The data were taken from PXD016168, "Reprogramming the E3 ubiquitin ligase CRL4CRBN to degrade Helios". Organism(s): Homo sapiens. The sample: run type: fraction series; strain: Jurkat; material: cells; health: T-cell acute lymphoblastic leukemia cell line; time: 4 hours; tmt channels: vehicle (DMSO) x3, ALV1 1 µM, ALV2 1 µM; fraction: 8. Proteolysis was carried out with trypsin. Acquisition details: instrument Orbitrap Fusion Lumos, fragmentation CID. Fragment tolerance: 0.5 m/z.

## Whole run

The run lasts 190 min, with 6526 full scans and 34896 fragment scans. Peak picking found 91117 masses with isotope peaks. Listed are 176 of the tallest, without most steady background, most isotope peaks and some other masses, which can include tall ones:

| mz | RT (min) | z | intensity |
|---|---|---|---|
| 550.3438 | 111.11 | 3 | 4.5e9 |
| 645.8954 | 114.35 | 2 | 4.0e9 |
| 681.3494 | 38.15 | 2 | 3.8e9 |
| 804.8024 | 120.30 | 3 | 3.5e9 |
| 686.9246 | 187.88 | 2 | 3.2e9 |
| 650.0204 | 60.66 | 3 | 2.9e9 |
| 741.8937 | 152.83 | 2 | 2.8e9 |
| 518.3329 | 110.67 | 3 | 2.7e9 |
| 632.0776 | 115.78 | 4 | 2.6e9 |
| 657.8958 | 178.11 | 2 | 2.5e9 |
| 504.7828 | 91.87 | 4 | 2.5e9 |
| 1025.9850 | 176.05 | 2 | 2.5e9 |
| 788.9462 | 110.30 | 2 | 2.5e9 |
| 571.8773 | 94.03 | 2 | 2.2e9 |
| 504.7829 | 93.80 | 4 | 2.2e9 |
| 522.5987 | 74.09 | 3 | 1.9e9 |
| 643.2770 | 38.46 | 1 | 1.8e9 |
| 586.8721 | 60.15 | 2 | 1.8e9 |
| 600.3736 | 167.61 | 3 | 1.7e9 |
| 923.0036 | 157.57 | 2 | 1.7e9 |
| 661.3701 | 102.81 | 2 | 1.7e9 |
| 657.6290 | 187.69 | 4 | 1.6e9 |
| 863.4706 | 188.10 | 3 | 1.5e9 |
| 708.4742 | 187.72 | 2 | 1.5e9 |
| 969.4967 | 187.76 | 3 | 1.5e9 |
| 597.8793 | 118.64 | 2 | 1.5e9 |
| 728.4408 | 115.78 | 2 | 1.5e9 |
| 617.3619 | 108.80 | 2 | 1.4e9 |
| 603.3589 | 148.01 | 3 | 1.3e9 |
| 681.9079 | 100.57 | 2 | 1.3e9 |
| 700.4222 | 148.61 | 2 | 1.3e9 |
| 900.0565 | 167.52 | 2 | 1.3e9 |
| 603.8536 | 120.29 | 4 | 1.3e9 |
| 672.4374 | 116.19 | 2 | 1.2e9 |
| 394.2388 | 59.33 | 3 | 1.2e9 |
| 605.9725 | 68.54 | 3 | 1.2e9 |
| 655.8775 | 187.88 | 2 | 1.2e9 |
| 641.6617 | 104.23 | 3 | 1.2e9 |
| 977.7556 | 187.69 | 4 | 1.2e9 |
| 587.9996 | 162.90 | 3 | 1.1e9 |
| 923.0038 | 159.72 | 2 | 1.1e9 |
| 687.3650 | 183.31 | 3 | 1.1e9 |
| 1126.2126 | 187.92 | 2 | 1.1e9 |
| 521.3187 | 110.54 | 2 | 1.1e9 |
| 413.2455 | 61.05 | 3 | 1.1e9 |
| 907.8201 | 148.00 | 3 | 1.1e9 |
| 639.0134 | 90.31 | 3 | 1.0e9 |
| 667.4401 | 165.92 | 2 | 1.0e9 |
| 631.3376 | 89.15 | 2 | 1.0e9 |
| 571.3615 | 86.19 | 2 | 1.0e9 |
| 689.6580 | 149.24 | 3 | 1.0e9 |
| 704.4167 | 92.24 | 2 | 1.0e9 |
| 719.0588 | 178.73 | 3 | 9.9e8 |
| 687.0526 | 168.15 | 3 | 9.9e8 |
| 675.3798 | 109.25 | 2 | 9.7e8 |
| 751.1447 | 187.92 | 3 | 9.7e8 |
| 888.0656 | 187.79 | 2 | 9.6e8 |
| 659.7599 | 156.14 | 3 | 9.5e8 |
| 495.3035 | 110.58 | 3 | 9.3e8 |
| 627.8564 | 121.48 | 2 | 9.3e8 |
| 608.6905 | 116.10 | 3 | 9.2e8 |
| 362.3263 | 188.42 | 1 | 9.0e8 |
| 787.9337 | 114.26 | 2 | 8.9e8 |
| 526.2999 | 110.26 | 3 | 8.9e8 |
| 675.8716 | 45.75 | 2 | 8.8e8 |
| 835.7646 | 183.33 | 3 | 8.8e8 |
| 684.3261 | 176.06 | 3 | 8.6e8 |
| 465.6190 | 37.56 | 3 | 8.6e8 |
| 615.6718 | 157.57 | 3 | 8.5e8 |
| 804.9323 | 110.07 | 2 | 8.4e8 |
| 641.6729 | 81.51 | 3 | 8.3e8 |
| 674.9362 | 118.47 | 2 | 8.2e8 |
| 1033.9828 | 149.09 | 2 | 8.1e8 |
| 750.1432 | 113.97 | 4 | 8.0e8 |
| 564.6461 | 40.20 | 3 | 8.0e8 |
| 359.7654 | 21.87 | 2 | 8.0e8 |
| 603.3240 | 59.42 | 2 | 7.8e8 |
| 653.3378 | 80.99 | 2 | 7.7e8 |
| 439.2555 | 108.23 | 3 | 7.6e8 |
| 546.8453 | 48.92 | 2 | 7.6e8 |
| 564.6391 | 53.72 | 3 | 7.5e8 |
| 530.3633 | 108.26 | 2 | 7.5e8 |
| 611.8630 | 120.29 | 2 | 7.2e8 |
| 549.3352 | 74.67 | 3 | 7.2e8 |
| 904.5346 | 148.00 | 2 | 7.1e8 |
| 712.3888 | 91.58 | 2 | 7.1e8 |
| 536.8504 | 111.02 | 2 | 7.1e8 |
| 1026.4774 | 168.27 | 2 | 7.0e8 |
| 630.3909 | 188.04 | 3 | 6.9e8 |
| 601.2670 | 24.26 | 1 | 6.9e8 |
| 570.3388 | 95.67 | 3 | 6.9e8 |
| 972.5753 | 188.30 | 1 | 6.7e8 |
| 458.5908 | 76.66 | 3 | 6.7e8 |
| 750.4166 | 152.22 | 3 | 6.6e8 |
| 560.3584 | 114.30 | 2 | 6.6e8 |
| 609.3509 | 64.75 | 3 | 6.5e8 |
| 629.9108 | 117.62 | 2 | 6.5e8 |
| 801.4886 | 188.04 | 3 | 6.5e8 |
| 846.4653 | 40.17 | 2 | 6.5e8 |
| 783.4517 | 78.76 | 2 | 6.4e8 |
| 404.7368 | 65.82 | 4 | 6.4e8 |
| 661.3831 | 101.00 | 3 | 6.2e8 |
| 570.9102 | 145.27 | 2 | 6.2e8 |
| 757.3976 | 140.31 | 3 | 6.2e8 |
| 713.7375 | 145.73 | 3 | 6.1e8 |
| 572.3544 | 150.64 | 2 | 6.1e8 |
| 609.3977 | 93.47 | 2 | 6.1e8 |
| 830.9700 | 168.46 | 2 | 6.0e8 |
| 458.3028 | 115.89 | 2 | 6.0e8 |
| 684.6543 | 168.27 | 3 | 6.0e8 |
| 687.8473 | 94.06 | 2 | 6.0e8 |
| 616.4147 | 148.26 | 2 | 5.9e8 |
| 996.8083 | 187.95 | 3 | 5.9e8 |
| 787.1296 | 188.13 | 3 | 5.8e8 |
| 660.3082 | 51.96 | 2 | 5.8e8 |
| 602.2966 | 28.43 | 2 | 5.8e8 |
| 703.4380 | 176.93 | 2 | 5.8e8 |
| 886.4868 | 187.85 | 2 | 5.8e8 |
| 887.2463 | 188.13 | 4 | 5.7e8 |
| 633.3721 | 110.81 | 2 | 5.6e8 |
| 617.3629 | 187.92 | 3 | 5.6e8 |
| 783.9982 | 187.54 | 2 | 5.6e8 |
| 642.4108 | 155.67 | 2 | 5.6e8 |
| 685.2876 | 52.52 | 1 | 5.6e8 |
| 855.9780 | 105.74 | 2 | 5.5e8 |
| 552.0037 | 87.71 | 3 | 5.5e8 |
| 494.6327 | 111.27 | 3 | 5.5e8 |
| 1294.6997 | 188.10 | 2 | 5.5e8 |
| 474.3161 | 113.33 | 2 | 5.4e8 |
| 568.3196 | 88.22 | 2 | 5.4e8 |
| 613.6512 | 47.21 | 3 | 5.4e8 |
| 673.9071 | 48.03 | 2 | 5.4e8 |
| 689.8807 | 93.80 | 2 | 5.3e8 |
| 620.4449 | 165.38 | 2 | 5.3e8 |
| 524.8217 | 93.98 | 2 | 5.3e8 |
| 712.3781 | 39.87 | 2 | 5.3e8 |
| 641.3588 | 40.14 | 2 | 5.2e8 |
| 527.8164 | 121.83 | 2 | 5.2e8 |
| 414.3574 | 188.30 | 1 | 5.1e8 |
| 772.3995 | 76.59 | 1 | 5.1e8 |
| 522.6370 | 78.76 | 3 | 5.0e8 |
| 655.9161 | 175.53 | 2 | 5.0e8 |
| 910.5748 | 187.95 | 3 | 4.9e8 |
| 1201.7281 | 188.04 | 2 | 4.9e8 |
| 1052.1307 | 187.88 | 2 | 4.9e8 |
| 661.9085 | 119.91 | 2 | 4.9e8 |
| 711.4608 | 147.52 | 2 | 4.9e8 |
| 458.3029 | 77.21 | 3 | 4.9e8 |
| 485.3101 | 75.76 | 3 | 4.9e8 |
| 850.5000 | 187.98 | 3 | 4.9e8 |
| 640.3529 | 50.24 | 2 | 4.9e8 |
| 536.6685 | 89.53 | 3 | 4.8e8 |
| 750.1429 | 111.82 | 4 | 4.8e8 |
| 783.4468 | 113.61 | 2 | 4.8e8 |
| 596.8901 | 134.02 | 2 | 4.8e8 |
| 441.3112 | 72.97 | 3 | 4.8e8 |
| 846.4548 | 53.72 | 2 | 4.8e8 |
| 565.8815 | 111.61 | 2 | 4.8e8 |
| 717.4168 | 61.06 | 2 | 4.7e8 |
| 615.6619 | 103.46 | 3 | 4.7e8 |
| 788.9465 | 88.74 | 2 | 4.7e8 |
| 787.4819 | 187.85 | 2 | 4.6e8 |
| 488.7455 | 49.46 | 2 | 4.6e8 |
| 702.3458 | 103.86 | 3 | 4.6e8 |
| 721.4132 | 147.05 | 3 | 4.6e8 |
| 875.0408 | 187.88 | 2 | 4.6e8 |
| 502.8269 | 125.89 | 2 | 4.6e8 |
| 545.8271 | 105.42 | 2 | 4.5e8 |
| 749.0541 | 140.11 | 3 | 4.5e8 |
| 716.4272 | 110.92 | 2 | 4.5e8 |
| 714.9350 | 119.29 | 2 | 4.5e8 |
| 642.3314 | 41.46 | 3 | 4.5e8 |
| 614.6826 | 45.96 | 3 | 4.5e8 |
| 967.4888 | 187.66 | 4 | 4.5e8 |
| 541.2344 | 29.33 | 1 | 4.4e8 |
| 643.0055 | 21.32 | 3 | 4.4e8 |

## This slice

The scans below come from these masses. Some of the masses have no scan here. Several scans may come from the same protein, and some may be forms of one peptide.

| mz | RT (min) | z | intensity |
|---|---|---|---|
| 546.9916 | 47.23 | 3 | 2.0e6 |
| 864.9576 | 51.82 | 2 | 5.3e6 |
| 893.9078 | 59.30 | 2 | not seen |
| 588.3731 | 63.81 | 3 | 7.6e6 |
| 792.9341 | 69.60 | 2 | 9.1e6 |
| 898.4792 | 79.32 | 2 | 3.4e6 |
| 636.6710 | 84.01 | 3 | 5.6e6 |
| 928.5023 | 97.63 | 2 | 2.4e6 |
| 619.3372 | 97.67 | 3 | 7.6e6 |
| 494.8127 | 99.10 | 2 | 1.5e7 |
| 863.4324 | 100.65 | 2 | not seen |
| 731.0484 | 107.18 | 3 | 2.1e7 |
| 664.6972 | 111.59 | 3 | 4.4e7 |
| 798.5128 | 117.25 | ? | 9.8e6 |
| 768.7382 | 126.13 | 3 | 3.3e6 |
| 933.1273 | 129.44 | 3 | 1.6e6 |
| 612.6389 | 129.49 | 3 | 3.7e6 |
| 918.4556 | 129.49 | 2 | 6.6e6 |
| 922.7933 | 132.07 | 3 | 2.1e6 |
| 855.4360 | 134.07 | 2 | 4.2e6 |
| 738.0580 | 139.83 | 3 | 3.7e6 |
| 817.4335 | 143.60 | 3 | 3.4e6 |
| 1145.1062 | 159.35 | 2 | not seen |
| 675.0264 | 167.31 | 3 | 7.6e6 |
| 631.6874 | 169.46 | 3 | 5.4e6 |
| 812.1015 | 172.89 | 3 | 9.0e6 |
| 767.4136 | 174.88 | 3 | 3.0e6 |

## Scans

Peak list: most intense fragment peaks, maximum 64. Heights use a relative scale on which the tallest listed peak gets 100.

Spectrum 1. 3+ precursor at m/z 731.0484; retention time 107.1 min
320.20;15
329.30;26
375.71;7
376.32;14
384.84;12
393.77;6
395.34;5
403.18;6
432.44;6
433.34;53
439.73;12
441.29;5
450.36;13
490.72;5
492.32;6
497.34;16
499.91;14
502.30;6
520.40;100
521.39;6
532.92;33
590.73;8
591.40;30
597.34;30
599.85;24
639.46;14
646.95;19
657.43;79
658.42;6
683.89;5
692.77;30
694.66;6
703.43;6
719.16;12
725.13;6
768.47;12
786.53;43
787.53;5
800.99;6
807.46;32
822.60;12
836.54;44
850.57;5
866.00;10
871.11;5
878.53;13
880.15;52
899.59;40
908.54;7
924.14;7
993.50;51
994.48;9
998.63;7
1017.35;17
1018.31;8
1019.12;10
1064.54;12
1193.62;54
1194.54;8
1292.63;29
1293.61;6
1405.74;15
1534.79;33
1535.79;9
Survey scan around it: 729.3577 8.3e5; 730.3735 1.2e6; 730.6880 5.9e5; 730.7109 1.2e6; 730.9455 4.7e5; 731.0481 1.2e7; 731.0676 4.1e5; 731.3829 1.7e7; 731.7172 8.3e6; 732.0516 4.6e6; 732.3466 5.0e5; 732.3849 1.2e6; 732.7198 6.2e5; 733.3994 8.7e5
Candidate: [TMT6plex]-DFVTDADAEVLEHSGK[TMT6plex] (near certain)
Protein: Transcriptional regulator ATRX (ATRX, P46100)
Ions assigned:
y1+ +K[TMT6plex]	376.32
y2+ +G	433.34
y3+ +S	520.40
y4+ +H	657.43
y4++	329.30
y5+ +E	786.53
y5++	393.77
y6+ +L	899.59
y6++	450.36
y7+ +V	998.63
y7++	499.91
y9++ +AE	599.85
y11++ +AD	692.77
y13++ +TD	800.99
y15++ +FV	924.14
b2+ +[TMT6plex]-DF	492.32
b3+ +V	591.40
b5+ +TD	807.46
b6+ +A	878.53
b6++	439.73
b7+ +D	993.50
b7++	497.34
b8+ +A	1064.54
b8++	532.92
b9+ +E	1193.62
b9++	597.34
b10+ +V	1292.63
b10++	646.95
b11+ +L	1405.74
b11++	703.43
b12+ +E	1534.79
b13++ +H	836.54
b14++ +S	880.15
b15++ +G	908.54
y3-H2O+	502.30
y4-H2O+	639.46
y11-H2O++	683.89
b14-H2O++	871.11
precursor-H2O+++	725.13
y3+ 13C	521.39
y4+ 13C	658.42
y5+ 13C	787.53
b7+ 13C	994.48
b9+ 13C	1194.54
b10+ 13C	1293.61
b12+ 13C	1535.79

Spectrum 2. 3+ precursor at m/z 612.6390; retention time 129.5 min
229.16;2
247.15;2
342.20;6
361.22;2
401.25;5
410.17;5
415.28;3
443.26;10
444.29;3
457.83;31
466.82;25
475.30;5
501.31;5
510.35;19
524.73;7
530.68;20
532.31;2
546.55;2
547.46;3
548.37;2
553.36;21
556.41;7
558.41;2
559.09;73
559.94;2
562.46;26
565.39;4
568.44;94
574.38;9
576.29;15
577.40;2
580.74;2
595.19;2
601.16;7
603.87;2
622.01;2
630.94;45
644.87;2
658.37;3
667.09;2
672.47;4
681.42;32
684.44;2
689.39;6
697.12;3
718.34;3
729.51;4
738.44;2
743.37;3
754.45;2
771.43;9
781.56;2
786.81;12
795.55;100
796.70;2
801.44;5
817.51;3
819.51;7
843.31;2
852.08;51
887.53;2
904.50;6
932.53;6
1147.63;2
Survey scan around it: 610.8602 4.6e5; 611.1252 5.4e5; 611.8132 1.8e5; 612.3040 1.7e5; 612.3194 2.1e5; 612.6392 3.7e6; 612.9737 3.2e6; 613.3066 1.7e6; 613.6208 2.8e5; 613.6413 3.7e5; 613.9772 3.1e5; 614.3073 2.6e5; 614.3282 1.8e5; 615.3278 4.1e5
Candidate: [TMT6plex]-AC[Carbamidomethyl]ADATLSQITNNID (near certain)
Protein: Guanine nucleotide-binding protein G(I)/G(S)/G(T) subunit beta-1 (GNB1, P62873)
Ions assigned:
y2+ +ID	247.15
y3+ +N	361.22
y4+ +N	475.30
y5+ +T	576.29
y6+ +I	689.39
y7+ +Q	817.51
y8+ +S	904.50
b3+ +[TMT6plex]-AC[Carbamidomethyl]A	532.31
b5+ +DA	718.34
b6+ +T	819.51
b7+ +L	932.53
b7++	466.82
b8++ +S	510.35
b9+ +Q	1147.63
b9++	574.38
b10++ +I	630.94
b11++ +T	681.42
b12++ +N	738.44
b13++ +N	795.55
b14++ +I	852.08
b2-H2O+	443.26
b6-H2O+	801.44
b7-H2O++	457.83
b8-H2O++	501.31
b9-H2O++	565.39
b10-H2O++	622.01
b12-H2O++	729.51
b13-H2O++ or b13-NH3++	786.81
b2-H2O+ 13C	444.29
y5+ 13C	577.40

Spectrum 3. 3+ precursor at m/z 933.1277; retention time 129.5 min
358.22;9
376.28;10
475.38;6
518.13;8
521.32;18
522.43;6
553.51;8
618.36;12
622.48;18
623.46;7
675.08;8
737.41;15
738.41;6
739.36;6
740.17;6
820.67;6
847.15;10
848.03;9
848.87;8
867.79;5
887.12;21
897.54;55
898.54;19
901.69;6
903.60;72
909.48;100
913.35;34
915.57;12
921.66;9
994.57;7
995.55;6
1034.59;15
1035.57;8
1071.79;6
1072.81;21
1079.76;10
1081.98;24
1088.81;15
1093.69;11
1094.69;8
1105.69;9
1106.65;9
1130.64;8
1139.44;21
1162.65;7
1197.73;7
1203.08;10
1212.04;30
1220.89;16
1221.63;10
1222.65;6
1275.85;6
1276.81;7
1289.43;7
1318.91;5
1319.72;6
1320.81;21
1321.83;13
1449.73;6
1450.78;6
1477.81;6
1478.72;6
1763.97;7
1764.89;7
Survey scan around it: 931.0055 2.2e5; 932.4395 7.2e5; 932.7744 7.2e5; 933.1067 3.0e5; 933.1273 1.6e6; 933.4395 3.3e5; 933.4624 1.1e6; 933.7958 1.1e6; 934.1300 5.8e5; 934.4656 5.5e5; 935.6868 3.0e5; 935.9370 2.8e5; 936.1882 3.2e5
Candidate: [TMT6plex]-QYPW[Dioxidation]GTVQVENEAHC[Carbamidomethyl]DFVK[TMT6plex] (very likely)
Protein: Septin-6 (SEPTIN6, Q14141)
Ions assigned:
y1+ +K[TMT6plex]	376.28
y2+ +V	475.38
y3+ +F	622.48
y4+ +D	737.41
y5+ +C[Carbamidomethyl]	897.54
y6+ +H	1034.59
y7+ +A	1105.69
y7++	553.51
y9++ +NE	675.08
y10+ +E	1477.81
y17++	1139.44
y18++ +Y	1220.89
b1+ +[TMT6plex]-Q	358.22
b2+ +Y	521.32
b3+ +P	618.36
b6+ +W[Dioxidation]GT	994.57
b7+ +V	1093.69
b8+ +Q	1221.63
b9+ +V	1320.81
b10+ +E	1449.73
b12++ +NE	847.15
b13+ +A	1763.97
b16++ +HC[Carbamidomethyl]D	1088.81
b18++ +FV	1212.04
b16-H2O++	1079.76
b2+ 13C	522.43
y3+ 13C	623.46
y4+ 13C	738.41
y5+ 13C	898.54
b6+ 13C	995.55
y6+ 13C	1035.57
b7+ 13C	1094.69
b8+ 13C	1222.65
b9+ 13C	1321.83
b10+ 13C	1450.78
y10+ 13C	1478.72
b13+ 13C	1764.89

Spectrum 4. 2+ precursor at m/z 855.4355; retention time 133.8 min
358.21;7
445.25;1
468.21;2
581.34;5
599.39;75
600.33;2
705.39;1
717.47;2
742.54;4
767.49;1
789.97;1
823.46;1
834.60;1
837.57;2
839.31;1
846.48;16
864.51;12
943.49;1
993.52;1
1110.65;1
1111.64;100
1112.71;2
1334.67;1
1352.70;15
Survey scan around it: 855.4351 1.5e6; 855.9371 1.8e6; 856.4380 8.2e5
Candidate: [TMT6plex]-QLMDEPPAPGSPEL (very likely); alternatively [TMT6plex]-LQMDEPPAPGSPEL (long shot)
The peaks leave doubt about the order of one residue pair.
Protein: Valine--tRNA ligase, mitochondrial (VARS2, Q5ST30)
Ions assigned under the best match:
y4+	445.25
y6+ +PG	599.39
y9+ +PPA	864.51
b4+	717.47
b6+ +EP	943.49
b8+ +PA	1111.64
y6-H2O+	581.34
y13+ or b11+	1352.70
y6+ 13C	600.33
b8+ 13C	1112.71

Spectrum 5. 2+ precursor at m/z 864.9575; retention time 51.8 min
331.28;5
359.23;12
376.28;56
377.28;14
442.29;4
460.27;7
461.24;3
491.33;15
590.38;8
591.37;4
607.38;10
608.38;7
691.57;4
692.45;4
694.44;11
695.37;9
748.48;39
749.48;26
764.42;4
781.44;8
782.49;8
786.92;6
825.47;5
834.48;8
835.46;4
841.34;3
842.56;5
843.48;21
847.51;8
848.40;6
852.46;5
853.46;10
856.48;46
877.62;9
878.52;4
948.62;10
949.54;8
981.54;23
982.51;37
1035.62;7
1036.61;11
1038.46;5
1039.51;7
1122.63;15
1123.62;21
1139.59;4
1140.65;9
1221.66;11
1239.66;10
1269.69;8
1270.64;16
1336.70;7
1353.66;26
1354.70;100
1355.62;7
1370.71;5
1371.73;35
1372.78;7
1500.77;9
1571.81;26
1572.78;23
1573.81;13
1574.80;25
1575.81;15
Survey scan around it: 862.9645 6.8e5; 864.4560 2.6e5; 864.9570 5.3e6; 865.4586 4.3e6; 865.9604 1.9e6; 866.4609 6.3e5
Candidate: [TMT6plex]-ETFSSAEGTVDK[TMT6plex] (near certain)
Protein: Transcriptional regulator ATRX (ATRX, P46100)
Ions assigned:
y1+ +K[TMT6plex]	376.28
y2+ +D	491.33
y3+ +V	590.38
y4+ +T	691.57
y5+ +G	748.48
y6+ +E	877.62
y7+ +A	948.62
y8+ +S	1035.62
y9+ +S	1122.63
y10+ +F	1269.69
y11+ +T	1370.71
b1+ +[TMT6plex]-E	359.23
b2+ +T	460.27
b3+ +F	607.38
b4+ +S	694.44
b5+ +S	781.44
b6+ +A	852.46
b7+ +E	981.54
b8+ +G	1038.46
b9+ +T	1139.59
b11+ +VD	1353.66
b2-H2O+	442.29
b5-NH3+	764.42
b6-H2O+	834.48
a1+	331.28
y1+ 13C	377.28
y3+ 13C	591.37
y6+ 13C	878.52

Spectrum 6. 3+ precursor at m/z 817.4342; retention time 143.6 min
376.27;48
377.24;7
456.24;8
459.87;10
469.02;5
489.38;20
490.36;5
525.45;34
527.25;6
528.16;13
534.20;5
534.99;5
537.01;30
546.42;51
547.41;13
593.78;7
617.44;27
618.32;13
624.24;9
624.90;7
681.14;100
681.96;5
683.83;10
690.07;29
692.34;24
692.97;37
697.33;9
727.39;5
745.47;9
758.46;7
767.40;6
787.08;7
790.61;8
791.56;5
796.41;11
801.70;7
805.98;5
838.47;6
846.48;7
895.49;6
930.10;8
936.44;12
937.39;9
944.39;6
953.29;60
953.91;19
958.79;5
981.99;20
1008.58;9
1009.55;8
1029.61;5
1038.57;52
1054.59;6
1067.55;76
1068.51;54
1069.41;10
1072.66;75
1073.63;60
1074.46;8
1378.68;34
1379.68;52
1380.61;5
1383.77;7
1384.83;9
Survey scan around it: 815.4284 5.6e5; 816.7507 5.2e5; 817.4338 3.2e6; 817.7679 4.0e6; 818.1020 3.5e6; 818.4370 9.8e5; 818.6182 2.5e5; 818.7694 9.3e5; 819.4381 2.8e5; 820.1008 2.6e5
Candidate: [TMT6plex]-WSNM[Oxidation]ATMPTLPETQAGIK[TMT6plex] (very likely)
Protein: RalA-binding protein 1 (RALBP1, Q15311)
Ions assigned:
y1+ +K[TMT6plex]	376.27
y2+ +I	489.38
y3+ +G	546.42
y4+ +A	617.44
y5+ +Q	745.47
y6+ +T	846.48
y8+ +PE	1072.66
y8++	537.01
y11+ +PTL	1383.77
y11++	692.34
b6+	936.44
b7+ +M	1067.55
b10+ +PTL	1378.68
b10++	690.07
b15++	953.29
y8-H2O+	1054.59
b9-H2O++	624.24
b10-H2O++	681.14
y1+ 13C	377.24
y2+ 13C	490.36
y3+ 13C	547.41
y4+ 13C	618.32
b6+ 13C	937.39
b7+ 13C	1068.51
y8+ 13C	1073.63

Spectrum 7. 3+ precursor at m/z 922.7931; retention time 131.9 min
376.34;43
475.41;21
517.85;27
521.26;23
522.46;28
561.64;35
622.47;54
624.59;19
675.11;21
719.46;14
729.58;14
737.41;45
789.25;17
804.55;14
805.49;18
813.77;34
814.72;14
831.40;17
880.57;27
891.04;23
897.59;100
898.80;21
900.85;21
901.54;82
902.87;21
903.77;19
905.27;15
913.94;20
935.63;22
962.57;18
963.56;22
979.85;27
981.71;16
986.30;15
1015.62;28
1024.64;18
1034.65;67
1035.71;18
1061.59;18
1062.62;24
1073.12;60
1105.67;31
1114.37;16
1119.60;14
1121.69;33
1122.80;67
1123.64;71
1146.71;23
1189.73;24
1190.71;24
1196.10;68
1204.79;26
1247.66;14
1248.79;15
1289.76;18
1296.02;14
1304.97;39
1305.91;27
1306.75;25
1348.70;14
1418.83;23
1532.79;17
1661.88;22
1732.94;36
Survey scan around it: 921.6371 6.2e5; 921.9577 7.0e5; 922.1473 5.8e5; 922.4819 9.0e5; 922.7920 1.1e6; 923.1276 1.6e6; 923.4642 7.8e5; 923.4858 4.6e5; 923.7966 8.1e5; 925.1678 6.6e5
Against scan 3, the neutral mass is about 31.00 Da lighter. Shared peaks include that scan's y1+, y2+, y3+, y4+, y5+, y6+, y7+ and y9++. Shifted by that mass, divided by the ion's charge: scan 3's b9+ to 1289.76, b10+ to 1418.83, b12++ to 831.40, b13+ to 1732.94, b16++ to 1073.12.
Candidate: [TMT6plex]-QYPWGTVQ[Deamidated]VENEAHC[Carbamidomethyl]DFVK[TMT6plex] (likely); alternatively [TMT6plex]-Q[Deamidated]YPWGTVQVENEAHC[Carbamidomethyl]DFVK[TMT6plex] (long shot); alternatively [TMT6plex]-QYPWGTVQVEN[Deamidated]EAHC[Carbamidomethyl]DFVK[TMT6plex] (long shot)
The peaks do not settle the modification site.
Protein: Septin-6 (SEPTIN6, Q14141)
Ions assigned under the best match:
y1+ +K[TMT6plex]	376.34
y2+ +V	475.41
y3+ +F	622.47
y4+ +D	737.41
y5+ +C[Carbamidomethyl]	897.59
y6+ +H	1034.65
y6++	517.85
y7+ +A	1105.67
y9+ +NE	1348.70
y9++	675.11
y11++ +VE	789.25
y13++ +VQ[Deamidated]	902.87
y17++	1123.64
b2+ +[TMT6plex]-QY	521.26
b4+ +PW	804.55
b6+ +GT	962.57
b7+ +V	1061.59
b9+ +Q[Deamidated]V	1289.76
b10+ +E	1418.83
b11+ +N	1532.79
b12+ +E	1661.88
b12++	831.40
b13+ +A	1732.94
b14++ +H	935.63
b15++ +C[Carbamidomethyl]	1015.62
b16++ +D	1073.12
b17++ +F	1146.71
b18++ +V	1196.10
y4-H2O+	719.46
y5-NH3+	880.57
y6+ 13C	1035.71

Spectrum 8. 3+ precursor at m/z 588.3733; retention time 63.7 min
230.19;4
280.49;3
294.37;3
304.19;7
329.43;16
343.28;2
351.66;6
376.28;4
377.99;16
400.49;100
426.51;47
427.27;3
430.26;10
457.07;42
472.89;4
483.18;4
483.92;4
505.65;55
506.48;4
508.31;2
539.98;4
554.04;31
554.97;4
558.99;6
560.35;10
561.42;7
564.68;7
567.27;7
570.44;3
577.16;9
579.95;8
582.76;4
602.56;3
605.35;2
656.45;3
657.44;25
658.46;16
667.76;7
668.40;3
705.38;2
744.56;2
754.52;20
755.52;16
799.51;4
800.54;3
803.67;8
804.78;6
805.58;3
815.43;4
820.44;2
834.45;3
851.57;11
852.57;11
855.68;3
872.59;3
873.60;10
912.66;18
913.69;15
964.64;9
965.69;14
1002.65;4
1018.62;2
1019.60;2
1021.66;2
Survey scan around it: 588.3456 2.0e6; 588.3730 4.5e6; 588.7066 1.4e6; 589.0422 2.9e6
Candidate: [TMT6plex]-K[TMT6plex]PDLPPPPSK[TMT6plex] (near certain)
Protein: Host cell factor 1 (HCFC1, P51610)
Ions assigned:
y1+ +K[TMT6plex]	376.28
y3+ +PS	560.35
y4+ +P	657.44
y4++	329.43
y5+ +P	754.52
y5++	377.99
y6+ +P	851.57
y6++	426.51
y7+ +L	964.64
b3+ +[TMT6plex]-K[TMT6plex]PD	799.51
b3++	400.49
b4+ +L	912.66
b4++	457.07
b5++ +P	505.65
b6++ +P	554.04
b7++ +P	602.56
y9-H2O++	579.95
a2+	656.45

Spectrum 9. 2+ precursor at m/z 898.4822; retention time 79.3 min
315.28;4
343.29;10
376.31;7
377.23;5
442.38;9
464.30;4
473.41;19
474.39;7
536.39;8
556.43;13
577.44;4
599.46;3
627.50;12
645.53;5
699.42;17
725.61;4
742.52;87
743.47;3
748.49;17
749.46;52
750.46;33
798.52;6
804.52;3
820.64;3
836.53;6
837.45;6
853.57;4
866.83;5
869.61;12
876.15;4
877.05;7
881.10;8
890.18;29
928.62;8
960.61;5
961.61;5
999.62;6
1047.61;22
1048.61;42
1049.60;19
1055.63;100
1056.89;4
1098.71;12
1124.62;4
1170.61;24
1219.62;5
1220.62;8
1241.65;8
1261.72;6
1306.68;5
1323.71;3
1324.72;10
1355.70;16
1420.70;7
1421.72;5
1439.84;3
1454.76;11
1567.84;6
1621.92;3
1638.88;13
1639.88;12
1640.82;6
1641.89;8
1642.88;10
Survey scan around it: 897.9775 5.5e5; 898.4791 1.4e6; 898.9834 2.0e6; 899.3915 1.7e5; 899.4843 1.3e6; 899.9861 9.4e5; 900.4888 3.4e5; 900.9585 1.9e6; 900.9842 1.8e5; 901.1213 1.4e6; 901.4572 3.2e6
Candidate: [TMT6plex]-FSIGDSPDSSTPK[TMT6plex] (near certain)
Protein: G2 and S phase-expressed protein 1 (GTSE1, Q9NYZ3)
Ions assigned:
y1+ +K[TMT6plex]	376.31
y2+ +P	473.41
y5+ +SST	748.49
y7+ +PD	960.61
y8+ +S	1047.61
y10+ +GD	1219.62
b2+ +[TMT6plex]-FS	464.30
b3+ +I	577.44
b5+ +GD	749.46
b6+ +S	836.53
b8+ +PD	1048.61
b11+ +SST	1323.71
b12+ +P	1420.70
y3-H2O+	556.43
b11-NH3+	1306.68
y2+ 13C	474.39
b5+ 13C	750.46
b8+ 13C	1049.60
b12+ 13C	1421.72

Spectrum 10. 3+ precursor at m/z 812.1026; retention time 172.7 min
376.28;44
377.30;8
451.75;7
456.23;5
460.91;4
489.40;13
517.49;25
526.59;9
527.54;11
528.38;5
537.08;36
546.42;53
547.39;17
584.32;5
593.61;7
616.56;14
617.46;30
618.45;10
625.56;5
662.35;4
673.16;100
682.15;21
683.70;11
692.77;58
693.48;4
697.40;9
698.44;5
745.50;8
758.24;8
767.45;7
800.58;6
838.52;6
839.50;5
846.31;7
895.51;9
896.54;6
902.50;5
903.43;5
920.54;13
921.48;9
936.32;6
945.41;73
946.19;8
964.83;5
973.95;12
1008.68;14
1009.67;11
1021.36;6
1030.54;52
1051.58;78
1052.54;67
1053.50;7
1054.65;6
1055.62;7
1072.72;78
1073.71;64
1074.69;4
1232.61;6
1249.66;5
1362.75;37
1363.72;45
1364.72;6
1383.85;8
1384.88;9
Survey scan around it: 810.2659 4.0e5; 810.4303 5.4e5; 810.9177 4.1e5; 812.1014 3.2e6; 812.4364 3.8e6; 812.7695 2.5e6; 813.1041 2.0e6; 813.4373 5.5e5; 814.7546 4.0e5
Relative to scan 6, this peptide measures about 15.99 Da lighter. The peaks in common include scan 6's y2+, y3+, y4+, y5+, y8+, y8++, y11+ and y11++. Shifted by that mass, divided by the ion's charge: that scan's b6+ to 920.54, b7+ to 1051.58, b10+ to 1362.75, b10++ to 682.15, b15++ to 945.41.
Candidate: [TMT6plex]-WSNMATMPTLPETQAGIK[TMT6plex] (near certain)
Protein: RalA-binding protein 1 (RALBP1, Q15311)
Ions assigned:
y1+ +K[TMT6plex]	376.28
y2+ +I	489.40
y3+ +G	546.42
y4+ +A	617.46
y5+ +Q	745.50
y8+ +PET	1072.72
y8++	537.08
y9++ +L	593.61
y11+ +PT	1383.85
y11++	692.77
y12++ +M	758.24
b6+	920.54
b7+ +M	1051.58
b7++	526.59
b9+ +PT	1249.66
b9++	625.56
b10+ +L	1362.75
b10++	682.15
b15++	945.41
b16++ +G	973.95
y8-NH3+	1055.62
y11-H2O++	683.70
b6-H2O+	902.50
b9-NH3+	1232.61
b9-H2O++	616.56
b10-H2O++	673.16
y1+ 13C	377.30
y3+ 13C	547.39
y4+ 13C	618.45
b6+ 13C	921.48
y8+ 13C	1073.71
y11+ 13C	1384.88

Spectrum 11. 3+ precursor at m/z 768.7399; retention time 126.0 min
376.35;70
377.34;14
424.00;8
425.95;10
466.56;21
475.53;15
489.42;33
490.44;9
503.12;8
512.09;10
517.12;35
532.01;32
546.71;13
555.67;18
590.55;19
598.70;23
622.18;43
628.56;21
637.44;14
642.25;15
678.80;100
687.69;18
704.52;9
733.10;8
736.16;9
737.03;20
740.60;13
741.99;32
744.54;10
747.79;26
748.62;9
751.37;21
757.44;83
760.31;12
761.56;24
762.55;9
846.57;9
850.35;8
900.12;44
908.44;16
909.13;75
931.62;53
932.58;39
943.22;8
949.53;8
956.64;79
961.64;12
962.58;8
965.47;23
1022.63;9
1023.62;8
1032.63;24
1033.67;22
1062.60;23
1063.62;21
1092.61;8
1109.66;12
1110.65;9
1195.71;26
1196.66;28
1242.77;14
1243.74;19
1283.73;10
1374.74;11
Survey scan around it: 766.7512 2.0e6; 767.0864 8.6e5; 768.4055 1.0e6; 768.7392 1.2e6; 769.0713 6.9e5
Candidate: [TMT6plex]-ISPTFADAYSNM[Oxidation]GNTLK[TMT6plex] (near certain)
Protein: UDP-N-acetylglucosamine--peptide N-acetylglucosaminyltransferase 110 kDa subunit (OGT, O15294)
Ions assigned:
y1+ +K[TMT6plex]	376.35
y2+ +L	489.42
y3+ +T	590.55
y4+ +N	704.52
y5+ +G	761.56
y7+ +NM[Oxidation]	1022.63
y7++	512.09
y8+ +S	1109.66
y8++	555.67
b6+	846.57
b6++	424.00
b7+ +D	961.64
b8+ +A	1032.63
b8++	517.12
b9+ +Y	1195.71
b9++	598.70
y5-NH3+	744.54
y8-NH3+	1092.61
b15++ or y6+	908.44
y1+ 13C	377.34
y2+ 13C	490.44
y5+ 13C	762.55
b7+ 13C	962.58
y8+ 13C	1110.65

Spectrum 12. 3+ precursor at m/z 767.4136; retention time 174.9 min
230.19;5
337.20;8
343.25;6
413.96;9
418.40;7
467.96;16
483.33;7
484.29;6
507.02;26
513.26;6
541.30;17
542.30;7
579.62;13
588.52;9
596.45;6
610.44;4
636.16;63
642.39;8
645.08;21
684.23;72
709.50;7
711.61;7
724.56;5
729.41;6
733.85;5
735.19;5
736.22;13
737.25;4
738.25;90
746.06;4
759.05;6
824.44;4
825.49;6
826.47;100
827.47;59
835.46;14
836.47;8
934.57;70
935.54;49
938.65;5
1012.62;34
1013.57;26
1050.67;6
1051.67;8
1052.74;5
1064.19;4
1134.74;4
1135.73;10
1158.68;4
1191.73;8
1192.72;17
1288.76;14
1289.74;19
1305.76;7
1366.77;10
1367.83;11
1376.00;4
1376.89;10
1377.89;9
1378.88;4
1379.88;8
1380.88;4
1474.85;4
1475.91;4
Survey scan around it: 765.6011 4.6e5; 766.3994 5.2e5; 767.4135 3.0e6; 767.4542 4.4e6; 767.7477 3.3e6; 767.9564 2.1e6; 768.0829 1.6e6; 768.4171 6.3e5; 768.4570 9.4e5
Candidate: [TMT6plex]-YGAASGVVPGSLWPSPEQLR (very likely)
Protein: Large ribosomal subunit protein mL64 (GADD45GIP1, Q8TAE8)
Ions assigned:
y5+	642.39
y6+ +S	729.41
y7+ +P	826.47
y7++	413.96
y8+ +W	1012.62
y8++	507.02
y12+	1366.77
y12++	684.23
b7+	835.46
b8+ +V	934.57
b8++	467.96
b11++ +PGS	588.52
b12+ +L	1288.76
b12++	645.08
b13+ +W	1474.85
b13++	738.25
y13-H2O++	724.56
b11-H2O++	579.62
b12-H2O++	636.16
y7+ 13C	827.47
b7+ 13C	836.47
b8+ 13C	935.54
y12+ 13C	1367.83
b13+ 13C	1475.91

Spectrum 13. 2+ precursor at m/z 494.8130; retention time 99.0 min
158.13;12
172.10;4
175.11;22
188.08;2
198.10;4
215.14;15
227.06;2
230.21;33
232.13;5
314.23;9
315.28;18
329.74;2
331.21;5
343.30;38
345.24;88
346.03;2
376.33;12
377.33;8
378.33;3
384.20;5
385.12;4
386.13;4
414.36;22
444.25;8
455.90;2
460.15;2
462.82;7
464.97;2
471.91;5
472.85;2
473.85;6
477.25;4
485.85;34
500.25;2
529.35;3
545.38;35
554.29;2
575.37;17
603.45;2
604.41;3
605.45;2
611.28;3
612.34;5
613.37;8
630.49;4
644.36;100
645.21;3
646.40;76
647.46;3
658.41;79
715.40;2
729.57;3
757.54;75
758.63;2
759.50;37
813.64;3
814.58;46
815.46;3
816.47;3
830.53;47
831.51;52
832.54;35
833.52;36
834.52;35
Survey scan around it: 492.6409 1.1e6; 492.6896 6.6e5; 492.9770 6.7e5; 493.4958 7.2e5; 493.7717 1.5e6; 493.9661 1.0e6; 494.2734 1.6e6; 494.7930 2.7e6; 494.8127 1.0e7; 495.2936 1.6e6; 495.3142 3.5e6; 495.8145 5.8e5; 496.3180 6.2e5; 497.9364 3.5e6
Candidate: [TMT6plex]-LAMLVGR (near certain)
Protein: Midasin (MDN1, Q9NU22)
Ions assigned:
y1+ +R	175.11
y2+ +G	232.13
y3+ +V	331.21
y4+ +L	444.25
y5+ +M	575.37
y6+ +A	646.40
b1+ +[TMT6plex]-L	343.30
b2+ +A	414.36
b3+ +M	545.38
b4+ +L	658.41
b5+ +V	757.54
b6+ +G	814.58
y1-NH3+	158.13
y2-NH3+	215.14
y3-NH3+	314.23
a1+	315.28
a4+	630.49
a5+	729.57
precursor-H2O++	485.85
y6+ 13C	647.46
b5+ 13C	758.63
b6+ 13C	815.46

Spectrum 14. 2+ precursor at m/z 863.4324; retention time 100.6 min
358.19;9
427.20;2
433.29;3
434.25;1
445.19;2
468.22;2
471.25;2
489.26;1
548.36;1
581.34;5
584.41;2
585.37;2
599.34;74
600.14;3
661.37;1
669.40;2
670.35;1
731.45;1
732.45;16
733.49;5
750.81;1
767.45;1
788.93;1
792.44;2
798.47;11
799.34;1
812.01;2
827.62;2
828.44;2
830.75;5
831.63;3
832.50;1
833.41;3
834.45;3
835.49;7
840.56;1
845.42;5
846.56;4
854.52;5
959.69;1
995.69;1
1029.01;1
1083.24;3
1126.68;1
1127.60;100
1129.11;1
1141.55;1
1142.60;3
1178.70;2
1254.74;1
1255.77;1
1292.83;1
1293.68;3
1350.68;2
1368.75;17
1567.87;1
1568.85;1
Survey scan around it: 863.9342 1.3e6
Against scan 4, this peptide measures about 15.99 Da heavier. Shared peaks include that scan's y4+ and y6+. Moved by the same mass: scan 4's b8+ to 1127.60.
Candidate: [TMT6plex]-QLM[Oxidation]DEPPAPGSPEL (very likely); alternatively [TMT6plex]-LQM[Oxidation]DEPPAPGSPEL (long shot)
The peaks leave doubt about the order of one residue pair.
Protein: Valine--tRNA ligase, mitochondrial (VARS2, Q5ST30)
Ions assigned under the best match:
y4+	445.19
y6+ +PG	599.34
b2+ +[TMT6plex]-QL	471.25
b8+	1127.60
y6-H2O+	581.34
b5-NH3+	845.42
y3+ or b1+	358.19
y13+ or b11+	1368.75
precursor-H2O++	854.52

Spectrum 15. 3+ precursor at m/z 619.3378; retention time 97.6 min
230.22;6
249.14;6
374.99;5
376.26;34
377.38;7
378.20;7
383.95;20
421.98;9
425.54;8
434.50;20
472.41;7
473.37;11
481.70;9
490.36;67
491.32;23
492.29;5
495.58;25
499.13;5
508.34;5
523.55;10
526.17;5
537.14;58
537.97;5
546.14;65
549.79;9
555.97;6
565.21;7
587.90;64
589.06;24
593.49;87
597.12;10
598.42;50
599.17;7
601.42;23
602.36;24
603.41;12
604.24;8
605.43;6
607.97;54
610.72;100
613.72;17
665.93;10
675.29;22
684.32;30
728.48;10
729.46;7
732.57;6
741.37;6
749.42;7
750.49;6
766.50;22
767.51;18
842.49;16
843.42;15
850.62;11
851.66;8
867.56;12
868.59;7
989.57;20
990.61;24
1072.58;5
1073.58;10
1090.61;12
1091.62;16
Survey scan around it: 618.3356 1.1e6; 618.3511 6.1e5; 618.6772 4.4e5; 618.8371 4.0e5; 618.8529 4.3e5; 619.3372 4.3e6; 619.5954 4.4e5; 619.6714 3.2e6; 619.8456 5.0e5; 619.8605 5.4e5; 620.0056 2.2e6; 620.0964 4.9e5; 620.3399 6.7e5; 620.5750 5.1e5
Candidate: [TMT6plex]-IEQQGGFTFENK[TMT6plex] (near certain)
Protein: Importin-8 (IPO8, O15397)
Ions assigned:
y1+ +K[TMT6plex]	376.26
y2+ +N	490.36
y4+ +FE	766.50
y4++	383.95
y5+ +T	867.56
y5++	434.50
b4+	728.48
b6+ +GG	842.49
b6++	421.98
b7+ +F	989.57
b7++	495.58
b8+ +T	1090.61
b8++	546.14
b10++ +FE	684.32
y2-NH3+	473.37
y3-H2O+	601.42
y3-NH3+	602.36
y4-NH3+	749.42
y8-H2O++	555.97
b8-H2O+	1072.58
b8-NH3+	1073.58
b8-H2O++	537.14
precursor-H2O+++	613.72
y1+ 13C	377.38
y2+ 13C	491.32
y3-NH3+ 13C	603.41
y5+ 13C	868.59

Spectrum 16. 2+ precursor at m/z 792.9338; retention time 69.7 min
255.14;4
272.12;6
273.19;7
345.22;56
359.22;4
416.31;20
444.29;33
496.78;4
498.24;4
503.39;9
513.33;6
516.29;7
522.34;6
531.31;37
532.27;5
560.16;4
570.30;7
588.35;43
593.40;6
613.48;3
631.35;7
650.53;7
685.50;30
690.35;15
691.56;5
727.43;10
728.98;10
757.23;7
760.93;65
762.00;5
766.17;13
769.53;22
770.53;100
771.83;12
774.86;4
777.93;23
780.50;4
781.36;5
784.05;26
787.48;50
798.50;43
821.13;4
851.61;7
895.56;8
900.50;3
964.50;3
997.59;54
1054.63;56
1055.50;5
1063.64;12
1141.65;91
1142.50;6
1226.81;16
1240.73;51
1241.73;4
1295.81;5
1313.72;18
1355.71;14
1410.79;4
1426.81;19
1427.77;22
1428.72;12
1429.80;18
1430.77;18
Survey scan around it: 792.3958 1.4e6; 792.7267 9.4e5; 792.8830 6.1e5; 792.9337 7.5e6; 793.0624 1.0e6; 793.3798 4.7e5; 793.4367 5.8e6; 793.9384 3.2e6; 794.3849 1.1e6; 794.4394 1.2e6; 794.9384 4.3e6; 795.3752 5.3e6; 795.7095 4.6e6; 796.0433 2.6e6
Candidate: [TMT6plex]-DVSGPLPPAYSPR (near certain)
Protein: Valine--tRNA ligase, mitochondrial (VARS2, Q5ST30)
Ions assigned:
y2+ +PR	272.12
y3+ +S	359.22
y4+ +Y	522.34
y5+ +A	593.40
y6+ +P	690.35
y7+ +P	787.48
y8+ +L	900.50
y9+ +P	997.59
y10+ +G	1054.63
y11+ +S	1141.65
y12+ +V	1240.73
b1+ +[TMT6plex]-D	345.22
b2+ +V	444.29
b3+ +S	531.31
b4+ +G	588.35
b5+ +P	685.50
b6+ +L	798.50
b7+ +P	895.56
b9+ +PA	1063.64
b10+ +Y	1226.81
b11+ +S	1313.72
b12+ +P	1410.79
y2-NH3+	255.14
y7-H2O+	769.53
b3-H2O+	513.33
b4-H2O+	570.30
b6-H2O+	780.50
b11-H2O+	1295.81
a2+	416.31
a3+	503.39
precursor-H2O++	784.05
b3+ 13C	532.27
y10+ 13C	1055.50
y11+ 13C	1142.50
y12+ 13C	1241.73

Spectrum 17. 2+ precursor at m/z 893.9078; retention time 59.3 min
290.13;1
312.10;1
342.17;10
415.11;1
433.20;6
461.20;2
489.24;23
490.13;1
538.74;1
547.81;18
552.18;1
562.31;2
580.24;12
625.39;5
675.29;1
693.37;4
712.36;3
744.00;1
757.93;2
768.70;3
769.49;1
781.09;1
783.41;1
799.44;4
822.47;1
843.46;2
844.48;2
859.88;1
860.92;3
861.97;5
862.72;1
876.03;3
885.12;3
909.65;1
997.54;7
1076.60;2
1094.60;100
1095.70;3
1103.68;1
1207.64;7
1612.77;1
Candidate: [Acetyl]-TEC[Carbamidomethyl]FLPPTSSPSEHR (near certain)
Protein: RalA-binding protein 1 (RALBP1, Q15311)
Ions assigned:
y5+	625.39
y6+ +S	712.36
y7+ +S	799.44
y9+ +PT	997.54
y10+ +P	1094.60
y10++	547.81
y11+ +L	1207.64
b3+ +[Acetyl]-TEC[Carbamidomethyl]	433.20
b4+ +F	580.24
b5+ +L	693.37
b14+	1612.77
y10-H2O+	1076.60
b4-H2O+	562.31
precursor-H2O++	885.12
y10+ 13C	1095.70

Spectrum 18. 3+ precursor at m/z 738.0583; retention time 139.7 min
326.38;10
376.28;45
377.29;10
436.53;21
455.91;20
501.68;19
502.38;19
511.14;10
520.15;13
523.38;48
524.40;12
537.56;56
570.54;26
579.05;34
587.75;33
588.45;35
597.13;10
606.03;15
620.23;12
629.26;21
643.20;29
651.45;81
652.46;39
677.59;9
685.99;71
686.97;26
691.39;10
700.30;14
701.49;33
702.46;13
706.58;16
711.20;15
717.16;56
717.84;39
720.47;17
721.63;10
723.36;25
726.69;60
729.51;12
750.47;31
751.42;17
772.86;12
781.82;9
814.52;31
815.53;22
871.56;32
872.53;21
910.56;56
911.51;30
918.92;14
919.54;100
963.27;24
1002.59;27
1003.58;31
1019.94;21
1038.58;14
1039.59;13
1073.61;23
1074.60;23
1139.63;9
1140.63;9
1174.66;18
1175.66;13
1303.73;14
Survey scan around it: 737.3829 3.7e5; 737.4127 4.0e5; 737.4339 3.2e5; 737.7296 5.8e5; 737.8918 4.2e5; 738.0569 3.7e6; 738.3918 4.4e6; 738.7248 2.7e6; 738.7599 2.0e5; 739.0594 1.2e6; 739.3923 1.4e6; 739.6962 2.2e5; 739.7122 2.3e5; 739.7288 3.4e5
Candidate: [TMT6plex]-VGDTVLGMATQC[Carbamidomethyl]VQM[Oxidation]K[TMT6plex] (near certain)
Protein: Protein argonaute-2 (AGO2, Q9UKV8)
Ions assigned:
y1+ +K[TMT6plex]	376.28
y2+ +M[Oxidation]	523.38
y3+ +Q	651.45
y3++	326.38
y4+ +V	750.47
y5+ +C[Carbamidomethyl]	910.56
y5++	455.91
y6+ +Q	1038.58
y7+ +T	1139.63
y7++	570.54
y8++ +A	606.03
b5+	701.49
b6+ +L	814.52
b7+ +G	871.56
b8+ +M	1002.59
b8++	501.68
b9+ +A	1073.61
b9++	537.56
b10+ +T	1174.66
b10++	587.75
b15++	918.92
b10-H2O++	579.05
y1+ 13C	377.29
y2+ 13C	524.40
y3+ 13C	652.46
b5+ 13C	702.46
y4+ 13C	751.42
b7+ 13C	872.53
y5+ 13C	911.51
b10+ 13C	1175.66

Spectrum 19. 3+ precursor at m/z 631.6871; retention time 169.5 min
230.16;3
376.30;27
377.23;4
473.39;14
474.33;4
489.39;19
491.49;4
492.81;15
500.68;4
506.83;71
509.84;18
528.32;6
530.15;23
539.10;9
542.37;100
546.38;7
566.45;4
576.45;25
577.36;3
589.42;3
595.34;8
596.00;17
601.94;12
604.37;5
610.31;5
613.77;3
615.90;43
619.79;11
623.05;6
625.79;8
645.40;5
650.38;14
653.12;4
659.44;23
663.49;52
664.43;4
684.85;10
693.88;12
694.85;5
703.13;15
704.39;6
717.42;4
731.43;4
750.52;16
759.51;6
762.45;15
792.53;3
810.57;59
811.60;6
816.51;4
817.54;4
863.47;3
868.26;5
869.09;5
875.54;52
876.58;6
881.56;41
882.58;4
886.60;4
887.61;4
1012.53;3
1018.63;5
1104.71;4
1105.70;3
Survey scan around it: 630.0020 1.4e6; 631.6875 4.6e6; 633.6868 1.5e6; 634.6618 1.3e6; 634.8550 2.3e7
Candidate: [TMT6plex]-SC[Carbamidomethyl]WVLHAFSSLK[TMT6plex] (near certain)
Protein: Importin-8 (IPO8, O15397)
Ions assigned:
y1+ +K[TMT6plex]	376.30
y2+ +L	489.39
y3+ +S	576.45
y4+ +S	663.49
y5+ +F	810.57
y6+ +A	881.56
y7+ +H	1018.63
y7++	509.84
y8++ +L	566.45
y10+++ +WV	473.39
b4+	762.45
b5+ +L	875.54
b6+ +H	1012.53
b6++	506.83
b7++ +A	542.37
b9++ +FS	659.44
b10++ +S	703.13
b11++ +L	759.51
y5-H2O+	792.53
b9-H2O++	650.38
b10-H2O++	693.88
b11-H2O++	750.52
y9++ or b8++	615.90
y1+ 13C	377.23
y3+ 13C	577.36
y4+ 13C	664.43
y5+ 13C	811.60
b5+ 13C	876.58
y6+ 13C	882.58

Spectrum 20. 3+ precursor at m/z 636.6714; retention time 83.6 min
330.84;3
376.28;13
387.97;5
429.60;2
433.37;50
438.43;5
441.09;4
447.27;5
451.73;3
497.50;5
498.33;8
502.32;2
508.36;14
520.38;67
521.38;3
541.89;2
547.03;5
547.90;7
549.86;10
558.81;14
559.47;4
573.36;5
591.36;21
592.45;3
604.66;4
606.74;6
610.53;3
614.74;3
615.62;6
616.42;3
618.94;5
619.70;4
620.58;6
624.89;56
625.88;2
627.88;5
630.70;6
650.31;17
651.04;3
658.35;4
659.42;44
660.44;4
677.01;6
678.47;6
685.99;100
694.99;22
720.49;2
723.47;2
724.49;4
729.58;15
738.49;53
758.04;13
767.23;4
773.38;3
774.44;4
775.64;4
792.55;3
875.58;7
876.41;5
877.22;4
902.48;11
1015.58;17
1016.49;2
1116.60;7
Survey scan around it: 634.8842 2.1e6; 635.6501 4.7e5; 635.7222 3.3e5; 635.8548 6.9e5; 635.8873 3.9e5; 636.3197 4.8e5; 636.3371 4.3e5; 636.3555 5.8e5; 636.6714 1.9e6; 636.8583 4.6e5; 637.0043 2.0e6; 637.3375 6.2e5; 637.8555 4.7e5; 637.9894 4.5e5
Candidate: [TMT6plex]-DELADEITNSASGK[TMT6plex] (near certain)
Protein: Myosin-10 (MYH10, P35580)
Ions assigned:
y1+ +K[TMT6plex]	376.28
y2+ +G	433.37
y3+ +S	520.38
y4+ +A	591.36
y5+ +S	678.47
y6+ +N	792.55
y7++ +T	447.27
b4+	658.35
b6+ +DE	902.48
b7+ +I	1015.58
b7++	508.36
b8+ +T	1116.60
b8++	558.81
b10++ +NS	659.42
b11++ +A	694.99
b12++ +S	738.49
y3-H2O+	502.32
y4-H2O+	573.36
y6-H2O+	774.44
b8-H2O++	549.86
b10-H2O++	650.31
b11-H2O++	685.99
b12-H2O++	729.58
b13-H2O++	758.04
y3+ 13C	521.38
y4+ 13C	592.45
b7+ 13C	1016.49

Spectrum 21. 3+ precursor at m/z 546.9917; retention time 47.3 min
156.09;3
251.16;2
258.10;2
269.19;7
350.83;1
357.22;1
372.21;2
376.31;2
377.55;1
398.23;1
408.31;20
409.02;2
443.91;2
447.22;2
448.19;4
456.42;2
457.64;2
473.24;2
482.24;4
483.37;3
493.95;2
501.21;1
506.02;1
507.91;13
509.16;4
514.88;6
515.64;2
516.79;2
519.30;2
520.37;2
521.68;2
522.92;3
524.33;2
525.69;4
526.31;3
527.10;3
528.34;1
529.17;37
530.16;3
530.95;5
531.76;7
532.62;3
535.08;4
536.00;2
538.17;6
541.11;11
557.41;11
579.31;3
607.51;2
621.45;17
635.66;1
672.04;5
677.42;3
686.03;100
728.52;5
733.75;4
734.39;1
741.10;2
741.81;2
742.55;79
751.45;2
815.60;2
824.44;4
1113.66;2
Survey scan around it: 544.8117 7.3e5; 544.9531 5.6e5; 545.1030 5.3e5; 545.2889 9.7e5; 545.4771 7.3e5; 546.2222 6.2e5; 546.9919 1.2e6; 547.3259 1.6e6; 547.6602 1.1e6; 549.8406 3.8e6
Candidate: [TMT6plex]-K[TMT6plex]LDAQVQELH (near certain)
Protein: Myosin-10 (MYH10, P35580)
Ions assigned:
y1+ +H	156.09
y2+ +L	269.19
y4+ +QE	526.31
y7+ +AQV	824.44
b3+ +[TMT6plex]-K[TMT6plex]LD	815.60
b3++	408.31
b4++ +A	443.91
b5++ +Q	507.91
b6+ +V	1113.66
b6++	557.41
b7++ +Q	621.45
b8++ +E	686.03
b9++ +L	742.55
y2-H2O+	251.16
y4-NH3+	509.16
precursor-H2O+++	541.11

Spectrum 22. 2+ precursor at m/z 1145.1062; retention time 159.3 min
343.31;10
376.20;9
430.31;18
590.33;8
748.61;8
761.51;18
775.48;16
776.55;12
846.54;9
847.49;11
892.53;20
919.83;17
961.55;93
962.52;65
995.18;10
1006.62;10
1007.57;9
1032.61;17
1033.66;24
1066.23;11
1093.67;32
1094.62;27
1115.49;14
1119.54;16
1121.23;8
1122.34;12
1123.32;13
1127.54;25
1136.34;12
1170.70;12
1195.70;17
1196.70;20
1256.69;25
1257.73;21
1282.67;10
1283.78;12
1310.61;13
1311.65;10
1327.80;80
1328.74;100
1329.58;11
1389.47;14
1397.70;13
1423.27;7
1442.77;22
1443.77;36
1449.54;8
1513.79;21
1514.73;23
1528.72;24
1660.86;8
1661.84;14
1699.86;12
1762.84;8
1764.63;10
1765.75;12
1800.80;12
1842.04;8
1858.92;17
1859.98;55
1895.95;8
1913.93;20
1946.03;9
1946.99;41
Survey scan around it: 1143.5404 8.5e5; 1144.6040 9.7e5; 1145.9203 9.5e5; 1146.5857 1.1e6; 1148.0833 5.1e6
Compared with scan 11, this peptide measures about 15.00 Da lighter. Shared peaks include scan 11's b6+, b7+, b8+, b9+, y1+, y3+ and y5+. Moved by the same mass: scan 11's y7+ to 1007.57, y8+ to 1094.62.
Candidate: [TMT6plex]-ISPTFADAYSN[Deamidated]MGNTLK[TMT6plex] (very likely)
Protein: UDP-N-acetylglucosamine--peptide N-acetylglucosaminyltransferase 110 kDa subunit (OGT, O15294)
Ions assigned:
y1+ +K[TMT6plex]	376.20
y3+ +TL	590.33
y5+ +GN	761.51
y6+ +M	892.53
y7+ +N[Deamidated]	1007.57
y8+ +S	1094.62
y10+ +AY	1328.74
y11+ +D	1443.77
y12+ +A	1514.73
y13+ +F	1661.84
y14+ +T	1762.84
y15+ +P	1859.98
y16+ +S	1946.99
b1+ +[TMT6plex]-I	343.31
b2+ +S	430.31
b5+ +PTF	775.48
b6+ +A	846.54
b7+ +D	961.55
b8+ +A	1032.61
b9+ +Y	1195.70
b10+ +S	1282.67
b11+ +N[Deamidated]	1397.70
b12+ +M	1528.72
b14+ +GN	1699.86
b15+ +T	1800.80
b16+ +L	1913.93
y10-H2O+	1310.61
y15-H2O+	1842.04
b16-H2O+	1895.95
precursor-H2O++	1136.34
b7+ 13C	962.52
y10+ 13C	1329.58

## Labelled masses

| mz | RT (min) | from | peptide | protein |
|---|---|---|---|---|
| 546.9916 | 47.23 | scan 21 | [TMT6plex]-K[TMT6plex]LDAQVQELH | MYH10 |
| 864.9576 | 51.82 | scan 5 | [TMT6plex]-ETFSSAEGTVDK[TMT6plex] | ATRX |
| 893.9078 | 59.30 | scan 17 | [Acetyl]-TEC[Carbamidomethyl]FLPPTSSPSEHR | RALBP1 |
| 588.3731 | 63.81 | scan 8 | [TMT6plex]-K[TMT6plex]PDLPPPPSK[TMT6plex] | HCFC1 |
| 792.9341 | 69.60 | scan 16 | [TMT6plex]-DVSGPLPPAYSPR | VARS2 |
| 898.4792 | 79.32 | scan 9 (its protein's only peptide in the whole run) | [TMT6plex]-FSIGDSPDSSTPK[TMT6plex] | GTSE1 (rests on one peptide) |
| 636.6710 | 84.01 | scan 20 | [TMT6plex]-DELADEITNSASGK[TMT6plex] | MYH10 |
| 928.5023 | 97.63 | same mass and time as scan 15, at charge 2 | [TMT6plex]-IEQQGGFTFENK[TMT6plex] | IPO8 |
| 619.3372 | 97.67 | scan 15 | [TMT6plex]-IEQQGGFTFENK[TMT6plex] | IPO8 |
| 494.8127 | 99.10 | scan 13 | [TMT6plex]-LAMLVGR | MDN1 |
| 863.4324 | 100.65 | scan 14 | [TMT6plex]-QLM[Oxidation]DEPPAPGSPEL | VARS2 |
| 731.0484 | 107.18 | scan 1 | [TMT6plex]-DFVTDADAEVLEHSGK[TMT6plex] | ATRX |
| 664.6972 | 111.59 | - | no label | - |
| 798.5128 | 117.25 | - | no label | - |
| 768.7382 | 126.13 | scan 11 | [TMT6plex]-ISPTFADAYSNM[Oxidation]GNTLK[TMT6plex] | OGT |
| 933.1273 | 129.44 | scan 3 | [TMT6plex]-QYPW[Dioxidation]GTVQVENEAHC[Carbamidomethyl]DFVK[TMT6plex] | SEPTIN6 |
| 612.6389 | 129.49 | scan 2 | [TMT6plex]-AC[Carbamidomethyl]ADATLSQITNNID | GNB1 |
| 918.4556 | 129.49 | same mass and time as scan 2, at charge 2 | [TMT6plex]-AC[Carbamidomethyl]ADATLSQITNNID | GNB1 |
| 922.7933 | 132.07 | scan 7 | [TMT6plex]-QYPWGTVQ[Deamidated]VENEAHC[Carbamidomethyl]DFVK[TMT6plex] (site uncertain) | SEPTIN6 |
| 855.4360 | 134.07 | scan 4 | [TMT6plex]-QLMDEPPAPGSPEL | VARS2 |
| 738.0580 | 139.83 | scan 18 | [TMT6plex]-VGDTVLGMATQC[Carbamidomethyl]VQM[Oxidation]K[TMT6plex] | AGO2 |
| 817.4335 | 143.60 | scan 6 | [TMT6plex]-WSNM[Oxidation]ATMPTLPETQAGIK[TMT6plex] | RALBP1 |
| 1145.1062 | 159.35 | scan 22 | [TMT6plex]-ISPTFADAYSN[Deamidated]MGNTLK[TMT6plex] | OGT |
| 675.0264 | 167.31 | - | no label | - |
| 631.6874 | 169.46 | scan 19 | [TMT6plex]-SC[Carbamidomethyl]WVLHAFSSLK[TMT6plex] | IPO8 |
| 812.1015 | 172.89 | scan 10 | [TMT6plex]-WSNMATMPTLPETQAGIK[TMT6plex] | RALBP1 |
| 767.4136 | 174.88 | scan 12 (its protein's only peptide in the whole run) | [TMT6plex]-YGAASGVVPGSLWPSPEQLR | GADD45GIP1 (rests on one peptide) |

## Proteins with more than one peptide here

- Scans 1 and 5: 2 peptides of Transcriptional regulator ATRX (ATRX, P46100). These scans cover residues 886-897 and 2004-2019 of its 2492 residues.
- Scans 4, 14 and 16: 2 peptides of Valine--tRNA ligase, mitochondrial (VARS2, Q5ST30). These scans cover residues 95-107 and 1050-1063 of its 1063 residues.
- Scans 6, 10 and 17: 2 peptides of RalA-binding protein 1 (RALBP1, Q15311). These scans cover residues 2-16 and 382-399 of its 655 residues.
- Scans 15 and 19: 2 peptides of Importin-8 (IPO8, O15397). These scans cover residues 477-488 and 1011-1022 of its 1037 residues.
- Scans 20 and 21: 2 peptides of Myosin-10 (MYH10, P35580). These scans cover residues 1256-1265 and 1711-1724 of its 1976 residues.